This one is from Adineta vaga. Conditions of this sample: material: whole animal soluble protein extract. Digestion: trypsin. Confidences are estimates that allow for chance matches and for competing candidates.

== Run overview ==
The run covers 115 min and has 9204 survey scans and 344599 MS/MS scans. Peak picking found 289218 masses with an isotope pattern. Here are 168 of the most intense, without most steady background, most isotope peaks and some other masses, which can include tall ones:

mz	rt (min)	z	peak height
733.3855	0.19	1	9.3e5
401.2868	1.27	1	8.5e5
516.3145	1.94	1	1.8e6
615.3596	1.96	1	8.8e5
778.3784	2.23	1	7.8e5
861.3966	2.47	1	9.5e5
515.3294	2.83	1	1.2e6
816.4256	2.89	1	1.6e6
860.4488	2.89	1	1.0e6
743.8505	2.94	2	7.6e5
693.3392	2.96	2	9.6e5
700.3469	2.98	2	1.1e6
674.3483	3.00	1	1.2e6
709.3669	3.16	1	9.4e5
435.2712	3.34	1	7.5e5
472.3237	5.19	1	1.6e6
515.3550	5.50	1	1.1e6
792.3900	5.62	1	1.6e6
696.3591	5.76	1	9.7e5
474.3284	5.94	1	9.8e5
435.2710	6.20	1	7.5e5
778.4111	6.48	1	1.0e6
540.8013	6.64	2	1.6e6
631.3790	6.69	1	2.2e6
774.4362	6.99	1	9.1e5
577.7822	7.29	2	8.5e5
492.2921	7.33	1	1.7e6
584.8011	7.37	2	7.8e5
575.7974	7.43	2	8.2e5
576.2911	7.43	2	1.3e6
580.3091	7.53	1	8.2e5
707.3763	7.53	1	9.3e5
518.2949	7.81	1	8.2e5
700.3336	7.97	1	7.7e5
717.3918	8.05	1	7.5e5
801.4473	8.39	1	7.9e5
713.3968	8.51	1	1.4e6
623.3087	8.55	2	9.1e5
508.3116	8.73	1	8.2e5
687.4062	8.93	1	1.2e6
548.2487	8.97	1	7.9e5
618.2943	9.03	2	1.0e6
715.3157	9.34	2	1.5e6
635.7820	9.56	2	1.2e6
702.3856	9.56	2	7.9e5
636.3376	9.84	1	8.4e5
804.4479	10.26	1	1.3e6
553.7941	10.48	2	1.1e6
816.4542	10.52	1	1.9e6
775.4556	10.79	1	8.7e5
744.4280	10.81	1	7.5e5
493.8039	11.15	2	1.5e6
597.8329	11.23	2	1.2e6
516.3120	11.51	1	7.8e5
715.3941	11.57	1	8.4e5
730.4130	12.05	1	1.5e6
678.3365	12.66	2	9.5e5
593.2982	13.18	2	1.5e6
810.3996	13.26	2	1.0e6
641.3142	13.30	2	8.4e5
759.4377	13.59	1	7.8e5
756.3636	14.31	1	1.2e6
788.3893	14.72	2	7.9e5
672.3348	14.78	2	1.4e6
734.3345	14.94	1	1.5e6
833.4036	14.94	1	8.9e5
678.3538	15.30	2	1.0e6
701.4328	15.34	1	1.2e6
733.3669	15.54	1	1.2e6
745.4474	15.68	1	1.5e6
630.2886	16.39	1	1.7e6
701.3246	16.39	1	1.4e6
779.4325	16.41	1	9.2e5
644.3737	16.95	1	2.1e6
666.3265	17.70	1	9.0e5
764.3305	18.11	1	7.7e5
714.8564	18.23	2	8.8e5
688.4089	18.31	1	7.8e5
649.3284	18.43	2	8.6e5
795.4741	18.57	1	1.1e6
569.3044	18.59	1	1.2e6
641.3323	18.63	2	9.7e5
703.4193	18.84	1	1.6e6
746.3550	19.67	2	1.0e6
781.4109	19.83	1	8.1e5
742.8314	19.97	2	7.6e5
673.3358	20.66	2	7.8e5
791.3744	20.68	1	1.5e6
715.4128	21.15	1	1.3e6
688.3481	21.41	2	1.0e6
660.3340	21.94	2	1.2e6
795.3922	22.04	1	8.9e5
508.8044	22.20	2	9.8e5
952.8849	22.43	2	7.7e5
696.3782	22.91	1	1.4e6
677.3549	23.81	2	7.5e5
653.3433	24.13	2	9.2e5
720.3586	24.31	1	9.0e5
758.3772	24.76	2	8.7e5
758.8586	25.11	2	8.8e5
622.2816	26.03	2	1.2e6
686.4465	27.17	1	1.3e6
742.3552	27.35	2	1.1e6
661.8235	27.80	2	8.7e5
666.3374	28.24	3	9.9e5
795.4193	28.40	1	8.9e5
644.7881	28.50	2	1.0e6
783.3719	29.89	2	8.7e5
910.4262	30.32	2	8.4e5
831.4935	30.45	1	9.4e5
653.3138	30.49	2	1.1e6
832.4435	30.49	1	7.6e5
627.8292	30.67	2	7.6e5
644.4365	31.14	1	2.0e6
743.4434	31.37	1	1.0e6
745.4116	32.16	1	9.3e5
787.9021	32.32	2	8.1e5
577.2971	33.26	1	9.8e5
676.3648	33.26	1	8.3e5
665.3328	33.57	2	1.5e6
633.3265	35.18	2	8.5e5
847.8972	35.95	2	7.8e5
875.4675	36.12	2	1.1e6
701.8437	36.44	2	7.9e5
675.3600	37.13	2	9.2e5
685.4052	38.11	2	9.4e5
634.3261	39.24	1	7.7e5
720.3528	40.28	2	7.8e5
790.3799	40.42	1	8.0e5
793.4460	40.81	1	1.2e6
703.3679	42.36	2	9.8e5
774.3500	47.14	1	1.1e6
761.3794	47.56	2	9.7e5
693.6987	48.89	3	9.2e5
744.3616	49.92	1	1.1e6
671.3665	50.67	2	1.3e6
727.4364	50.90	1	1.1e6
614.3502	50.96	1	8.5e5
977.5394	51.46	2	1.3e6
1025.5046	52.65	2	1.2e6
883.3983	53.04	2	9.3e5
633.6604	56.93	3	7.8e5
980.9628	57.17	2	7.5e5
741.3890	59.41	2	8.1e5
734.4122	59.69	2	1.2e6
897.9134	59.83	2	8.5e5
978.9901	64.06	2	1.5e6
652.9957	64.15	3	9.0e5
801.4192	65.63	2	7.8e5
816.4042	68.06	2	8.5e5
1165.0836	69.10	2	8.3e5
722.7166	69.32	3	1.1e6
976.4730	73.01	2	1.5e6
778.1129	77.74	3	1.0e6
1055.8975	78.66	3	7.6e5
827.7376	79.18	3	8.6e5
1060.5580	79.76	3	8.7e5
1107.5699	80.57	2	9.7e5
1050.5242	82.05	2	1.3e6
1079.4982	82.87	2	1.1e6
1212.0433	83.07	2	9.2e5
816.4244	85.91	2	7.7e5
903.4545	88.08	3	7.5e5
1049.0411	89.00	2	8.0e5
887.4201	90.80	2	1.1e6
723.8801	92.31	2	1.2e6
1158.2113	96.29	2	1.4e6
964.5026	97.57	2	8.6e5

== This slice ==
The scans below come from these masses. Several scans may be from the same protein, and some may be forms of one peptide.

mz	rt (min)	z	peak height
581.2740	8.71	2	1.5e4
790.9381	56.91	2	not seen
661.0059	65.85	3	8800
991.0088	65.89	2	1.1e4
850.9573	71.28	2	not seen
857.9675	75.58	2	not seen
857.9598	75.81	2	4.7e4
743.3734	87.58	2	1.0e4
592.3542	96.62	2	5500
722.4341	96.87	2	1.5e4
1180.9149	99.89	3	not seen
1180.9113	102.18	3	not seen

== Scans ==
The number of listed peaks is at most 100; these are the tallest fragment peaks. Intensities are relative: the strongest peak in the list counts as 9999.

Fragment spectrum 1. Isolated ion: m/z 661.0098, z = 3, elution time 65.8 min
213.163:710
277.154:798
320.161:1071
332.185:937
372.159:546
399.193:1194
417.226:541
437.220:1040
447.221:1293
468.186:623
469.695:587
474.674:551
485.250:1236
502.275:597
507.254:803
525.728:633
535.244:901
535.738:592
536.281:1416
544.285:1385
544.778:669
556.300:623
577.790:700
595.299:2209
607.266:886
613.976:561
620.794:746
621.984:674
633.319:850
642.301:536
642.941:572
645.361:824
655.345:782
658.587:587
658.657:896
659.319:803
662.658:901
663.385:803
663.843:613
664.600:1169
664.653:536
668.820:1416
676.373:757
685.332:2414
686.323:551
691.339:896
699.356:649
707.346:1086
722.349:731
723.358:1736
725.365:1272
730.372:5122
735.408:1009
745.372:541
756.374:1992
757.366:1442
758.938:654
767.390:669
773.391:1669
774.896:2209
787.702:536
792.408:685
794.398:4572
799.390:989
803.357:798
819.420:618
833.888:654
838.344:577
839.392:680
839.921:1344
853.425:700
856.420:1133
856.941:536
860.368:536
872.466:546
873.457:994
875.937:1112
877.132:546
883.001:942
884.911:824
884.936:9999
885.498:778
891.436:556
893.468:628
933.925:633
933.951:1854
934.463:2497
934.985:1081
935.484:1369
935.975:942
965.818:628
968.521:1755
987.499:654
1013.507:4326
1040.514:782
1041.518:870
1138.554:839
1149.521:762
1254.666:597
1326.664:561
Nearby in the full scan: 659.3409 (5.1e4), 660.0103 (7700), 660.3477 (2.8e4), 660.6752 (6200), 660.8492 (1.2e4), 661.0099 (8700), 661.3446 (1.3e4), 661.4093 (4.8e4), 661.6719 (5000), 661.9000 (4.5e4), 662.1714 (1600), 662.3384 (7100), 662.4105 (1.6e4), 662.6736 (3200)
Likeliest peptide: unidentified

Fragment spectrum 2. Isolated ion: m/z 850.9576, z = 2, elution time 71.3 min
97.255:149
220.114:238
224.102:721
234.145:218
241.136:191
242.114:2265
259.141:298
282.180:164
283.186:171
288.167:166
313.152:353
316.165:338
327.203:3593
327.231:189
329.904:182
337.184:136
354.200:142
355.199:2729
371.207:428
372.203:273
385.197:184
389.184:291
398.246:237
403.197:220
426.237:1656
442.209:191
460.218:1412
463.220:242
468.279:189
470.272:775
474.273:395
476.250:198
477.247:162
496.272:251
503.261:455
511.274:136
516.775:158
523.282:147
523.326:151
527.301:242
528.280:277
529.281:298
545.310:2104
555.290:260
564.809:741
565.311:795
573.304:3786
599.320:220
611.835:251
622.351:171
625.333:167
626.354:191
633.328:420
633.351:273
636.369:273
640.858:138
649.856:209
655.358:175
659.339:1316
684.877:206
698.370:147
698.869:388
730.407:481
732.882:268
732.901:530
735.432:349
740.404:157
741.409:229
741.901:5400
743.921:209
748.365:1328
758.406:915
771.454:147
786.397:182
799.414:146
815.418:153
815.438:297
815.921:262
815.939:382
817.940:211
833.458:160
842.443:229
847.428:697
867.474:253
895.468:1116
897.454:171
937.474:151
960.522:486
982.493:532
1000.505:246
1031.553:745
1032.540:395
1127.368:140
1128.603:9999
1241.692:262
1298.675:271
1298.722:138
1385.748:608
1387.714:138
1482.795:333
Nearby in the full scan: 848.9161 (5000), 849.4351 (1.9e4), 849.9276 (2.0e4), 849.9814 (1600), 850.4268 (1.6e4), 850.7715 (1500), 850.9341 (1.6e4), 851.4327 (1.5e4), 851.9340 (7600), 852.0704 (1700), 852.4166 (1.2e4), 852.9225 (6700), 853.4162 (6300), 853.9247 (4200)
Likeliest peptide: AFPSGIPALVDYVHSK
Match confidence: 99%
Protein: Alpha-galactosidase (EDS130_LOCUS21748, A0A814RNH9, Adineta ricciae)
Assignments: 224.102 is internal PSG-H2O, 234.145 is y2, 242.114 is internal PSG, 282.180 is internal IPA, 288.167 is a3, 316.165 is b3, 355.199 is internal PSGI, 371.207 is y3, 389.184 is internal FPSG, 403.197 is b4, 442.209 is b5-H2O, 460.218 is b5, 470.272 is y4, 545.310 is a6, 555.290 is b6-H2O, 564.809 is y10++, 565.311 is y10++ iso1, 573.304 is b6, 633.328 is y5, 640.858 is y12-H2O++, 649.856 is y12++, 659.339 is internal PALVDY, 732.901 is y14-H2O++, 741.901 is y14++, 748.365 is y6, 815.438 is y15++, 815.939 is y15++ iso1, 842.443 is parent-NH3++, 847.428 is y7, 960.522 is y8, 1031.553 is y9, 1128.603 is y10, 1241.692 is y11, 1298.722 is y12, 1385.748 is y13, 1482.795 is y14

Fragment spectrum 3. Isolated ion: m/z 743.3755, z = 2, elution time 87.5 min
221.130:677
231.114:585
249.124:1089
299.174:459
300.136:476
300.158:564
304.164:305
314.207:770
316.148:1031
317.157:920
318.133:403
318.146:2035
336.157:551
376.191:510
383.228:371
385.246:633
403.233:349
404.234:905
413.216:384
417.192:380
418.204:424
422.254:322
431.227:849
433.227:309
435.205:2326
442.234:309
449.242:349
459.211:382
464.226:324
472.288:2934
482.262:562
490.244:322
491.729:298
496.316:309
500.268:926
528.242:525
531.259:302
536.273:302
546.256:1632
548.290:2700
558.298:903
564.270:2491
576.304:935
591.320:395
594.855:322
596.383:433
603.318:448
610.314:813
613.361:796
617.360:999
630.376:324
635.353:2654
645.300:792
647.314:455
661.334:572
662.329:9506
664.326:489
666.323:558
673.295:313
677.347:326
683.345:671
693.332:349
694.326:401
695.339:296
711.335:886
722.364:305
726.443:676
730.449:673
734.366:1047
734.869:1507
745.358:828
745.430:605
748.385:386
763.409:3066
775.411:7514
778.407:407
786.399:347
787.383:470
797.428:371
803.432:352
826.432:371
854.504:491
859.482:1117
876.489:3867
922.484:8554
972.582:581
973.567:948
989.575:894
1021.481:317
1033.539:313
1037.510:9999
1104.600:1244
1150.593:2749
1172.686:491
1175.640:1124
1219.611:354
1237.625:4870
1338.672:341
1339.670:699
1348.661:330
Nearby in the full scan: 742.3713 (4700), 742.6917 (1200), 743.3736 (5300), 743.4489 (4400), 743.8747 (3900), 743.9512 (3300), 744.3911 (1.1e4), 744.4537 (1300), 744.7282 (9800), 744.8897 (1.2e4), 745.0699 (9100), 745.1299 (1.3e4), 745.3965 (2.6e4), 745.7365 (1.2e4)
Likeliest peptide: FTSLDFINLMER
Match confidence: 99%
Protein: EF-hand domain-containing protein (EDS130_LOCUS6072, A0A815IRI6, Adineta ricciae)
Assignments: 221.130 is a2, 231.114 is b2-H2O, 249.124 is b2, 304.164 is y2, 318.146 is b3-H2O, 336.157 is b3, 376.191 is internal LDF, 417.192 is y3-H2O, 431.227 is b4-H2O, 435.205 is y3, 449.242 is b4, 531.259 is y4-NH3, 536.273 is a5, 546.256 is b5-H2O, 548.290 is y4, 564.270 is b5, 610.314 is y10-H2O++, 645.300 is y5-NH3, 661.334 is y11-NH3++, 662.329 is y5, 683.345 is a6, 693.332 is b6-H2O, 711.335 is b6, 734.366 is parent-H2O++, 734.869 is parent-NH3++, 775.411 is y6, 922.484 is y7, 1033.539 is b9-H2O, 1037.510 is y8, 1150.593 is y9, 1219.611 is y10-H2O, 1237.625 is y10, 1338.672 is y11

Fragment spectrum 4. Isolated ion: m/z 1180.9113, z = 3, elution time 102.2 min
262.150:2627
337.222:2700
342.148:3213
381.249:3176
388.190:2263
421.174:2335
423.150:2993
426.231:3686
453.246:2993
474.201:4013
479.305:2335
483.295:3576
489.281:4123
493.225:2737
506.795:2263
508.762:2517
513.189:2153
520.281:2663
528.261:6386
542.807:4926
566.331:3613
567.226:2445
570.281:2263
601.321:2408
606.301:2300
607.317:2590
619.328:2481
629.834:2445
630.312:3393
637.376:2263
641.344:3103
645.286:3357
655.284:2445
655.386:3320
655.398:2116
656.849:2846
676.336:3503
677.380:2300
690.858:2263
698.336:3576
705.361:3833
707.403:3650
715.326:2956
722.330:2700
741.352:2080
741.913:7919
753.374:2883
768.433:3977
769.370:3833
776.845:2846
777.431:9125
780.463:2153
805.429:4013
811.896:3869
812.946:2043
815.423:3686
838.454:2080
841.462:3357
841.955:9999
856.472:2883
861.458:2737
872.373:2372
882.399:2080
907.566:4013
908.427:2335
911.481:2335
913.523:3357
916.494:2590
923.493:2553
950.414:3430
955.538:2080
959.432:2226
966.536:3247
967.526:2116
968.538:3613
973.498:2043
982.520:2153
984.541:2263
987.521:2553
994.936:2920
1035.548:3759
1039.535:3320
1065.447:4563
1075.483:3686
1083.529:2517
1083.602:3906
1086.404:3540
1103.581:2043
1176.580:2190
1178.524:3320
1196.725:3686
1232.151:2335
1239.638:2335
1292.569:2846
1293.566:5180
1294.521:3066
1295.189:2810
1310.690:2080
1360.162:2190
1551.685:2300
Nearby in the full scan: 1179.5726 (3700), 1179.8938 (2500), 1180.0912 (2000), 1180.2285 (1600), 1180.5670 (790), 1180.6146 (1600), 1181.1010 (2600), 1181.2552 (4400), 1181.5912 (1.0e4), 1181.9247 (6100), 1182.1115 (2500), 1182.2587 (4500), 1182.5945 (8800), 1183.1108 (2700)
Likeliest peptide: LIQQTADTIVATGLAAAGYQYVNLDDC(cam)WQVSR
Match confidence: 90%
Protein: Alpha-galactosidase (EDS130_LOCUS21748, A0A814RNH9, Adineta ricciae)
Assignments: 262.150 is y2, 337.222 is b3-H2O, 483.295 is b4, 489.281 is y4, 566.331 is b5-H2O, 637.376 is b6-H2O, 655.386 is b6, 753.374 is b7-NH3, 950.414 is y7, 966.536 is b9-H2O, 967.526 is b9-NH3, 984.541 is b9, 1065.447 is y8, 1083.602 is b10, 1178.524 is y9, 1292.569 is y10

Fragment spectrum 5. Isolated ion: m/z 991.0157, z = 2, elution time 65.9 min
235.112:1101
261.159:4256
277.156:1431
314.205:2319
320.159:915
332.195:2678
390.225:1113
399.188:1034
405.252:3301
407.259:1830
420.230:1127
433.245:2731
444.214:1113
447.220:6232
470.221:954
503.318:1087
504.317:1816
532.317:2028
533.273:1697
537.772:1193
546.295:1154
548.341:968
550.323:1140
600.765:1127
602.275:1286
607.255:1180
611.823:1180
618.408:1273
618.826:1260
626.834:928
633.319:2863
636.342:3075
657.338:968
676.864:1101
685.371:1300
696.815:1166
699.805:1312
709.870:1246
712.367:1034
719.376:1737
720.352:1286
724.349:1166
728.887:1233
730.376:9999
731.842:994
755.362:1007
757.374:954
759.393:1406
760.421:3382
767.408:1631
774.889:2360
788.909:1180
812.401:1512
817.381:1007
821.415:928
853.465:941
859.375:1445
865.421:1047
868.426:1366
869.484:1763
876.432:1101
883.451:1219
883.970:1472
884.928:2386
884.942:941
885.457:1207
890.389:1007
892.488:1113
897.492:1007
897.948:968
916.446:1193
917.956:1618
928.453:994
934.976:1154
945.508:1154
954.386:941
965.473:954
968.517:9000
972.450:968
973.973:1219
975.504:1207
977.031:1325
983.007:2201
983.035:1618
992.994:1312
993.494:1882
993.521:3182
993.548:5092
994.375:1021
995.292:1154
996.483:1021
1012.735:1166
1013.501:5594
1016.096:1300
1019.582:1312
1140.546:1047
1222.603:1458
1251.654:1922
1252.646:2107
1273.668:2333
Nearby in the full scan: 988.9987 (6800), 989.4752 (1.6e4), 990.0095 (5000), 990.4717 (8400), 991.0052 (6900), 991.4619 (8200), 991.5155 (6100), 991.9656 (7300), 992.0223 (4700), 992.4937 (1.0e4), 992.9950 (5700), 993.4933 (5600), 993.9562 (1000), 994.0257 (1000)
Likeliest peptide: no reliable match

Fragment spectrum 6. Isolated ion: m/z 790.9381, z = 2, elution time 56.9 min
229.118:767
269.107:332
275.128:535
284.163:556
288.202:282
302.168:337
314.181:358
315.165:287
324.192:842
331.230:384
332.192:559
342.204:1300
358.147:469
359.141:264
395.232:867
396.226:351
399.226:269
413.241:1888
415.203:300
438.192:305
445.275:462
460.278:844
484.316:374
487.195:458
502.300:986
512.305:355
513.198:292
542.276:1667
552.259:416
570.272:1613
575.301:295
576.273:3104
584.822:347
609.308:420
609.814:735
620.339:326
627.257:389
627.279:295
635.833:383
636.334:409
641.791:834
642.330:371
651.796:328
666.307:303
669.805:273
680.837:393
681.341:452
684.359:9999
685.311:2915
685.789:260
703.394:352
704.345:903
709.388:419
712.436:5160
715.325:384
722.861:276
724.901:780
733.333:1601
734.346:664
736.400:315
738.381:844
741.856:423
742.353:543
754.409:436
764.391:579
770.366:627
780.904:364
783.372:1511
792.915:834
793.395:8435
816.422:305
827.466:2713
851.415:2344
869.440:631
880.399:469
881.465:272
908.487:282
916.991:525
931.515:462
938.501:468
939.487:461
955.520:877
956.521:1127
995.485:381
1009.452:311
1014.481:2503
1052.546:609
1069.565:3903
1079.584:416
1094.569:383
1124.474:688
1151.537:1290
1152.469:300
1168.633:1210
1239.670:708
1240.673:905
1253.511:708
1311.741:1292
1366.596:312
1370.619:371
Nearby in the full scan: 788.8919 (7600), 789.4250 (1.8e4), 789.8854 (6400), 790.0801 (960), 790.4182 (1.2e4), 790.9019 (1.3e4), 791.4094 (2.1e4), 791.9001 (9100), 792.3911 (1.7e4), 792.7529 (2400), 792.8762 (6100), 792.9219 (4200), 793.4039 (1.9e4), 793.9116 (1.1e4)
Likeliest peptide: EVIAVNQDPLGIQGK
Match confidence: 95%
Protein: Alpha-galactosidase (EDS130_LOCUS21748, A0A814RNH9, Adineta ricciae)
Assignments: 229.118 is b2, 314.181 is y3-H2O, 315.165 is y3-NH3, 324.192 is b3-H2O, 332.192 is y3, 342.204 is b3, 395.232 is b4-H2O, 413.241 is b4, 445.275 is y4, 484.316 is a5, 502.300 is y5, 512.305 is b5, 584.822 is y11++, 620.339 is y12++, 712.436 is y7, 736.400 is b7-H2O, 754.409 is b7, 827.466 is y8, 851.415 is b8-H2O, 869.440 is b8, 938.501 is y9-NH3, 955.520 is y9, 1052.546 is y10-NH3, 1069.565 is y10, 1079.584 is b10, 1168.633 is y11, 1239.670 is y12, 1240.673 is y12 iso1

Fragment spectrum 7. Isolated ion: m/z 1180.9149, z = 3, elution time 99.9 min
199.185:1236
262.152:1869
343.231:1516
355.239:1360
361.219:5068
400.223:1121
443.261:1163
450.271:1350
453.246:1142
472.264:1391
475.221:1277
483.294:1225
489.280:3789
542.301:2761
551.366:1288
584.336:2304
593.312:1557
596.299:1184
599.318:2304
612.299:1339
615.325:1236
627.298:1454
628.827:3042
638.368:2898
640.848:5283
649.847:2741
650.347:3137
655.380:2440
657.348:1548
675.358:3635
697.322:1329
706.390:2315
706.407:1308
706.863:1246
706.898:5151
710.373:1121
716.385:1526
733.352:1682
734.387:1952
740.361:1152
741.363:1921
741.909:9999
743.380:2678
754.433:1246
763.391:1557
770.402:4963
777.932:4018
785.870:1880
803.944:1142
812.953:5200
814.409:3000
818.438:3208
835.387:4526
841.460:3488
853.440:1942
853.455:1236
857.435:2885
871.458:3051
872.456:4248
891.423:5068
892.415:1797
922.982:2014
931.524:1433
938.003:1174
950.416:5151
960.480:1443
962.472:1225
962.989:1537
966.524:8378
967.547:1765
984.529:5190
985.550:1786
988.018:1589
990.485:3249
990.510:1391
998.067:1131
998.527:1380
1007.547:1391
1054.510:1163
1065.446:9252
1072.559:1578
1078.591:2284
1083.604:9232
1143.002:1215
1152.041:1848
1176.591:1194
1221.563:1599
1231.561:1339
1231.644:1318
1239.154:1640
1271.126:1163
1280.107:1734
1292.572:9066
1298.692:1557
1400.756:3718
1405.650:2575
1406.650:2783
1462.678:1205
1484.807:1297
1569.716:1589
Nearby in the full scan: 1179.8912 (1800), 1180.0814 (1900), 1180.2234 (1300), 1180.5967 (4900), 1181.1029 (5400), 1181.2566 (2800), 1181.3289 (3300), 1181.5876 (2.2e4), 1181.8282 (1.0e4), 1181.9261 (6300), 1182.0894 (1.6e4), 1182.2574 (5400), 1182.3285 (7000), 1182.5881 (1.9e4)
The same precursor as scan 4, but 2 min earlier. Recurring here: scan 4's b6, b9, b10, y2, y4, y7, y8 and y10.
Likeliest peptide: LIQQTADTIVATGLAAAGYQYVNLDDC(cam)WQVSR
Match confidence: 99%
Protein: Alpha-galactosidase (EDS130_LOCUS21748, A0A814RNH9, Adineta ricciae)
Assignments: 262.152 is y2, 355.239 is b3, 361.219 is y3, 483.294 is b4, 489.280 is y4, 584.336 is b5, 655.380 is b6, 657.348 is y5-H2O, 675.358 is y5, 770.402 is b7, 835.387 is y6, 853.440 is b8-H2O, 871.458 is b8, 950.416 is y7, 966.524 is b9-H2O, 984.529 is b9, 1065.446 is y8, 1083.604 is b10, 1292.572 is y10

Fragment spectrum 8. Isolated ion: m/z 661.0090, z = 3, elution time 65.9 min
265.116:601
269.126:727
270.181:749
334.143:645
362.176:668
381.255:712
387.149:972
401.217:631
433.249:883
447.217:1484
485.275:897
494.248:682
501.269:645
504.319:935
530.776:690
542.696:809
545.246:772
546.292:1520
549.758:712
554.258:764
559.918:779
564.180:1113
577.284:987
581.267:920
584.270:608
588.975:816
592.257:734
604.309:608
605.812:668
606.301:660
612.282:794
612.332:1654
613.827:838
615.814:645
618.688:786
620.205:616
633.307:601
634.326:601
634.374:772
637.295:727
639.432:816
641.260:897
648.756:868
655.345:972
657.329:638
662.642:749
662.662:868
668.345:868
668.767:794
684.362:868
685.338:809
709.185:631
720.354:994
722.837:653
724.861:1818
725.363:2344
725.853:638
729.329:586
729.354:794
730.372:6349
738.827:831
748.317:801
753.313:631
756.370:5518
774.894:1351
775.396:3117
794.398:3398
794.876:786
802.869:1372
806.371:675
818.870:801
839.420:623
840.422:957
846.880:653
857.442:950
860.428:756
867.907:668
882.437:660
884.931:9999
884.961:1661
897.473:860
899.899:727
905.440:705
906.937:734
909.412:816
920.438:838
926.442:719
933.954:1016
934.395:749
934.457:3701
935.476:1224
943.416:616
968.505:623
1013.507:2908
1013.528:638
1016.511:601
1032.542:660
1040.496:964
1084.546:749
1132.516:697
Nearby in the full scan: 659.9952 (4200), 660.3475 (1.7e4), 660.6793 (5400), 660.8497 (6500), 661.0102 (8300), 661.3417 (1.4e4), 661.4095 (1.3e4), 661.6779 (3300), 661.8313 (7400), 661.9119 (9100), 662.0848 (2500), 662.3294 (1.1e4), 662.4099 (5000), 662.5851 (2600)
Likeliest peptide: no confident match

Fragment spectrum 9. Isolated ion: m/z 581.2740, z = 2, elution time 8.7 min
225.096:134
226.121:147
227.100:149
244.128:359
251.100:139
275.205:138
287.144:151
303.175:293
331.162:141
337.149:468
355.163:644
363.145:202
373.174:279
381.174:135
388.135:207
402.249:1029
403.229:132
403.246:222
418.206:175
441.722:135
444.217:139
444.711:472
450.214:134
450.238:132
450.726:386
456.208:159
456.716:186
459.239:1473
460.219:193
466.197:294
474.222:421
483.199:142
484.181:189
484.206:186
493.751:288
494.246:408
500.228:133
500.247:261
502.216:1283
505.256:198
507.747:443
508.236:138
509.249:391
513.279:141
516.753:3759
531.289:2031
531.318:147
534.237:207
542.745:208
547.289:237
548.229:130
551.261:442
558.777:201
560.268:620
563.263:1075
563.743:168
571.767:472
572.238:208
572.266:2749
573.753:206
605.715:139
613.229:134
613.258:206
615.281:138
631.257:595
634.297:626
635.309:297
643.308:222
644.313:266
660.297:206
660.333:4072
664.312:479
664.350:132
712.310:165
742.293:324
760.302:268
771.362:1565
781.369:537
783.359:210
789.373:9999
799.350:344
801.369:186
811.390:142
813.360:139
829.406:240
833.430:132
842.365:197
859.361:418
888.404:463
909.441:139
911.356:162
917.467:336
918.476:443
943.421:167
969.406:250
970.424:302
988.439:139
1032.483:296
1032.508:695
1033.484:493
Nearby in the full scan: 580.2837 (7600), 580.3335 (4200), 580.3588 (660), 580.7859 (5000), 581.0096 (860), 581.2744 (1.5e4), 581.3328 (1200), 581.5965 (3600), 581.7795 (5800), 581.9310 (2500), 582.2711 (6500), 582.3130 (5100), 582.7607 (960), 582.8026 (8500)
Likeliest peptide: DEKEEINER
Match confidence: 85%
Protein: F-box domain-containing protein (JYZ213_LOCUS5130, A0A813SL46, Adineta steineri)
Assignments: 355.163 is b3-H2O, 373.174 is b3, 418.206 is y3, 450.238 is y7-H2O++, 450.726 is y7-NH3++, 459.239 is y7++, 474.222 is a4, 484.206 is b4-H2O, 502.216 is b4, 513.279 is y4-H2O, 531.289 is y4, 572.266 is parent-H2O++, 631.257 is b5, 643.308 is y5-NH3, 660.333 is y5, 771.362 is y6-H2O, 789.373 is y6, 917.467 is y7

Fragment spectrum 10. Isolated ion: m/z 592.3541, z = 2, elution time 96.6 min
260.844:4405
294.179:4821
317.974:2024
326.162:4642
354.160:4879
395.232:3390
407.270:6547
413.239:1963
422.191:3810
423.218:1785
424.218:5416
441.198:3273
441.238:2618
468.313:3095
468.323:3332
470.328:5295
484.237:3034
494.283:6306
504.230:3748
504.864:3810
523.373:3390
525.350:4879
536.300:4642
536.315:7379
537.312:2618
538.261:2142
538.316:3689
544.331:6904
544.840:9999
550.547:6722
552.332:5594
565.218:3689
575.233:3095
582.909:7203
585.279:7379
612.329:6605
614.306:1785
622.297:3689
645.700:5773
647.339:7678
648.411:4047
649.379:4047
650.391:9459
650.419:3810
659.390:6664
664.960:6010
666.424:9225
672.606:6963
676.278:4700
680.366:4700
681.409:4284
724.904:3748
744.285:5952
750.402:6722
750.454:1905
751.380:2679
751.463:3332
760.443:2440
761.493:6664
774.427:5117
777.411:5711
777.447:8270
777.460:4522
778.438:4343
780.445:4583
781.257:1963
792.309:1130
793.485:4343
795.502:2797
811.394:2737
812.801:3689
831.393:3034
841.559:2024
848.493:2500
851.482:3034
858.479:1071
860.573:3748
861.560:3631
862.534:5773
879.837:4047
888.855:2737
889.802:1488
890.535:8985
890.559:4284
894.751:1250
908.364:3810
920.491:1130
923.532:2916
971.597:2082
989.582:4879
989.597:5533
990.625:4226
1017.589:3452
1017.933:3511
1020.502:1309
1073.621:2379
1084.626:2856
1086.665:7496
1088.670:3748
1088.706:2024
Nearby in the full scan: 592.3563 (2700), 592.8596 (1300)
Likeliest peptide: PPEVLLQIFK
Match confidence: 99%
Protein: F-box domain-containing protein (EDS130_LOCUS13872, A0A814LNG5, Adineta ricciae)
Assignments: 294.179 is y2, 395.232 is a4, 407.270 is y3, 423.218 is b4, 536.315 is b5, 648.411 is y5, 761.493 is y6, 777.447 is b7, 860.573 is y7, 890.535 is b8, 971.597 is y8-H2O, 989.597 is y8, 1086.665 is y9

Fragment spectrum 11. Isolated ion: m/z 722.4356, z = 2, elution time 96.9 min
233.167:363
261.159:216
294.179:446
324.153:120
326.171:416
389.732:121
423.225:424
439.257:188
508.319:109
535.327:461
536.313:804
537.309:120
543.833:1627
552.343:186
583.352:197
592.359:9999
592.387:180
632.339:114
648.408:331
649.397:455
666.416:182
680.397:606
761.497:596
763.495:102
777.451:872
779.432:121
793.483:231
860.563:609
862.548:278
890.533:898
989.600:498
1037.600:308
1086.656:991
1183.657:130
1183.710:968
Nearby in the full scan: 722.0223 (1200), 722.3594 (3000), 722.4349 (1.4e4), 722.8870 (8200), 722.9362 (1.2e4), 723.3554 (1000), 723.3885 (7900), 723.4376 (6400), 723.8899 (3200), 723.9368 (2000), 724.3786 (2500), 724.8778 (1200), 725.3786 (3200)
Compared with scan 10, the neutral mass is about 260.16 Da heavier. Shared peaks include scan 10's y2, y5, y6, y7, y8 and y9. Shifted by that mass: scan 10's b7 to 1037.600 (b9 here).
Likeliest peptide: FLPPEVLLQIFK
Match confidence: 99%
Protein: F-box domain-containing protein (EDS130_LOCUS13872, A0A814LNG5, Adineta ricciae)
Assignments: 233.167 is a2, 261.159 is b2, 294.179 is y2, 324.153 is internal PPE, 326.171 is internal PEV, 423.225 is internal PPEV, 439.257 is internal PEVL, 535.327 is y4, 543.833 is y9++, 552.343 is internal PEVLL, 583.352 is y10-H2O++, 592.359 is y10++, 648.408 is y5, 649.397 is internal PPEVLL, 680.397 is internal PEVLLQ, 761.497 is y6, 860.563 is y7, 989.600 is y8, 1037.600 is b9, 1086.656 is y9, 1183.710 is y10

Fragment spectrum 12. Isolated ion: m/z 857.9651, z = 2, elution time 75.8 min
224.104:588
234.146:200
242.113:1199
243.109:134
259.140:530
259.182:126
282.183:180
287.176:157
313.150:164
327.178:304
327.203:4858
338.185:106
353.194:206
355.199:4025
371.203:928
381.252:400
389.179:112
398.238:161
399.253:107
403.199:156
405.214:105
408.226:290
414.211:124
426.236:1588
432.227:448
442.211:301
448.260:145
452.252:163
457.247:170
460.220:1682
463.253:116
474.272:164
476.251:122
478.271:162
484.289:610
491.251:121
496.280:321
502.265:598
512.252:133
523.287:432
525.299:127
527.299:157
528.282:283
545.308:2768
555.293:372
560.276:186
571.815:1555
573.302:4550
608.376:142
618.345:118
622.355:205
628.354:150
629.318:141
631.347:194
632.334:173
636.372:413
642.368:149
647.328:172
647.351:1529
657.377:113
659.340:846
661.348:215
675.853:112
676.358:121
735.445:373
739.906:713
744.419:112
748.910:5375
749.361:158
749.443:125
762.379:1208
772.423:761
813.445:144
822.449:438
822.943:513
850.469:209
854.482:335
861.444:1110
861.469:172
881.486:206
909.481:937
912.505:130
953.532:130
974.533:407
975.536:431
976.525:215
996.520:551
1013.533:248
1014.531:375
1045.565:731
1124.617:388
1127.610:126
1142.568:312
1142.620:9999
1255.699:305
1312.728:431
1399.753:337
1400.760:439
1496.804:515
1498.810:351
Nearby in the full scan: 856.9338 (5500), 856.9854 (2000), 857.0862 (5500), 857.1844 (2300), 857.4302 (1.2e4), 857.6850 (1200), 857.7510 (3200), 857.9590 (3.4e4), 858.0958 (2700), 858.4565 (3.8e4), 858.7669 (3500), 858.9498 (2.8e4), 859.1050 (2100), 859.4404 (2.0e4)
Likeliest peptide: no reliable match

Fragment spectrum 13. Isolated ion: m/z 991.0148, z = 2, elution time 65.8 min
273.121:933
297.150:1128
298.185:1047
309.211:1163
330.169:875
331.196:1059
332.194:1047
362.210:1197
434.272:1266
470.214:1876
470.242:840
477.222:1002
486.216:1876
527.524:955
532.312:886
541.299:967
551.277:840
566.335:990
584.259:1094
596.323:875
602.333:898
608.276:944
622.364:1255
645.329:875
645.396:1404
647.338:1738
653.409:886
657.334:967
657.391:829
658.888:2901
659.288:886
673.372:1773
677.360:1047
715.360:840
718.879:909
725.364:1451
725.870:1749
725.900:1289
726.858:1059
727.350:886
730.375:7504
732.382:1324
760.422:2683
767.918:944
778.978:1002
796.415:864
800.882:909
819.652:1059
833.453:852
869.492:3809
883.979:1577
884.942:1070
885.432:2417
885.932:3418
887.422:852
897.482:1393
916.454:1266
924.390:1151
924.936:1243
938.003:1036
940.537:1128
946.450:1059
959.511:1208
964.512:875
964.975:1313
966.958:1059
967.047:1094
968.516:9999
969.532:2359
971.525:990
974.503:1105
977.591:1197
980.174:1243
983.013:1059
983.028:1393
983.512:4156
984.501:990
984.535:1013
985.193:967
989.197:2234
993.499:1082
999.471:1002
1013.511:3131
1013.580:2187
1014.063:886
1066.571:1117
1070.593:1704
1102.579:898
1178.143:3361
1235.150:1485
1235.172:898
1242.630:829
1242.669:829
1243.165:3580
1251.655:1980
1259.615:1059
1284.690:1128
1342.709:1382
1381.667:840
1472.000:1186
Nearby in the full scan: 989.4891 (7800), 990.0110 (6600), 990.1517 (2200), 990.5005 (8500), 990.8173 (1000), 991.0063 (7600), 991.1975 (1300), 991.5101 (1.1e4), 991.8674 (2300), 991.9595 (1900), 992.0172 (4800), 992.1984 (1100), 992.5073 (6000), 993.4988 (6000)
Likeliest peptide: no peptide assigned

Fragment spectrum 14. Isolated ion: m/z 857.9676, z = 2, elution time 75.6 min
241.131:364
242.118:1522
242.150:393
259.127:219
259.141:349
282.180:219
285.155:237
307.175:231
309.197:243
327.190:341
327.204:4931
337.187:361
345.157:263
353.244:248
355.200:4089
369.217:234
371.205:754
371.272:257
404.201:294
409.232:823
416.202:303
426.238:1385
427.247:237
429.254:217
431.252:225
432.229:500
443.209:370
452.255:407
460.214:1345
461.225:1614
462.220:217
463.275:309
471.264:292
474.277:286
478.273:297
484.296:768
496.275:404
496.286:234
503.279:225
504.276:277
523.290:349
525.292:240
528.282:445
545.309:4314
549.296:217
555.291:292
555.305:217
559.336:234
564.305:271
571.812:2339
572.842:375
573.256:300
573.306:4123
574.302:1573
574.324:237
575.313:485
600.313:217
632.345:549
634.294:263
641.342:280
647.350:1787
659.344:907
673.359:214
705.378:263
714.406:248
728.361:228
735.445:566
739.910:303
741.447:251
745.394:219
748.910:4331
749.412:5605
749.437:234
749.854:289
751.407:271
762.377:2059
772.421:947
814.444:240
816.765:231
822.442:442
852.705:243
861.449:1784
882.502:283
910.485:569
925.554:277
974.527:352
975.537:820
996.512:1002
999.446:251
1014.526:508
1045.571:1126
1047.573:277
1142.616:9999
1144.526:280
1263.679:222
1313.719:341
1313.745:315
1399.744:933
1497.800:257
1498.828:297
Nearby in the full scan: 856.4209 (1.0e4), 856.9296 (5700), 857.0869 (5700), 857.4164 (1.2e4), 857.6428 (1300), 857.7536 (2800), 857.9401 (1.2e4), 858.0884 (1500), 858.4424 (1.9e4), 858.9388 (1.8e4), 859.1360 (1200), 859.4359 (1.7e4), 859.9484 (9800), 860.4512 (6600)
Likeliest peptide: no reliable match

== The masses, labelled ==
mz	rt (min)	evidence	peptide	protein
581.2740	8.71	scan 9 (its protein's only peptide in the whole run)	DEKEEINER	F-box domain-containing protein (A0A813SL46) (rests on one peptide)
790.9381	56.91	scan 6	EVIAVNQDPLGIQGK	Alpha-galactosidase (A0A814RNH9)
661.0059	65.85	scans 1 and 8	not assigned	-
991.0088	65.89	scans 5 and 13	not assigned	-
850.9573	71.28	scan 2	AFPSGIPALVDYVHSK	Alpha-galactosidase (A0A814RNH9)
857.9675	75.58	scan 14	not assigned	-
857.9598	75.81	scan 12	not assigned	-
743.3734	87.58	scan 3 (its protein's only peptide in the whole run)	FTSLDFINLMER	EF-hand domain-containing protein (A0A815IRI6) (rests on one peptide)
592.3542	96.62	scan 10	PPEVLLQIFK	F-box domain-containing protein (A0A814LNG5)
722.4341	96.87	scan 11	FLPPEVLLQIFK	F-box domain-containing protein (A0A814LNG5)
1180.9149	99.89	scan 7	LIQQTADTIVATGLAAAGYQYVNLDDC(cam)WQVSR	Alpha-galactosidase (A0A814RNH9)
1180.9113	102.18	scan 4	LIQQTADTIVATGLAAAGYQYVNLDDC(cam)WQVSR	Alpha-galactosidase (A0A814RNH9)

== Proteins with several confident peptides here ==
- Scans 2, 4, 6 and 7: 3 peptides of Alpha-galactosidase (EDS130_LOCUS21748, A0A814RNH9, Adineta ricciae). These scans cover residues 43-74, 86-101 and 279-293 of its 524 residues.
- Scans 10 and 11: 2 peptides of F-box domain-containing protein (EDS130_LOCUS13872, A0A814LNG5, Adineta ricciae). These scans cover residues 47-58 of its 501 residues.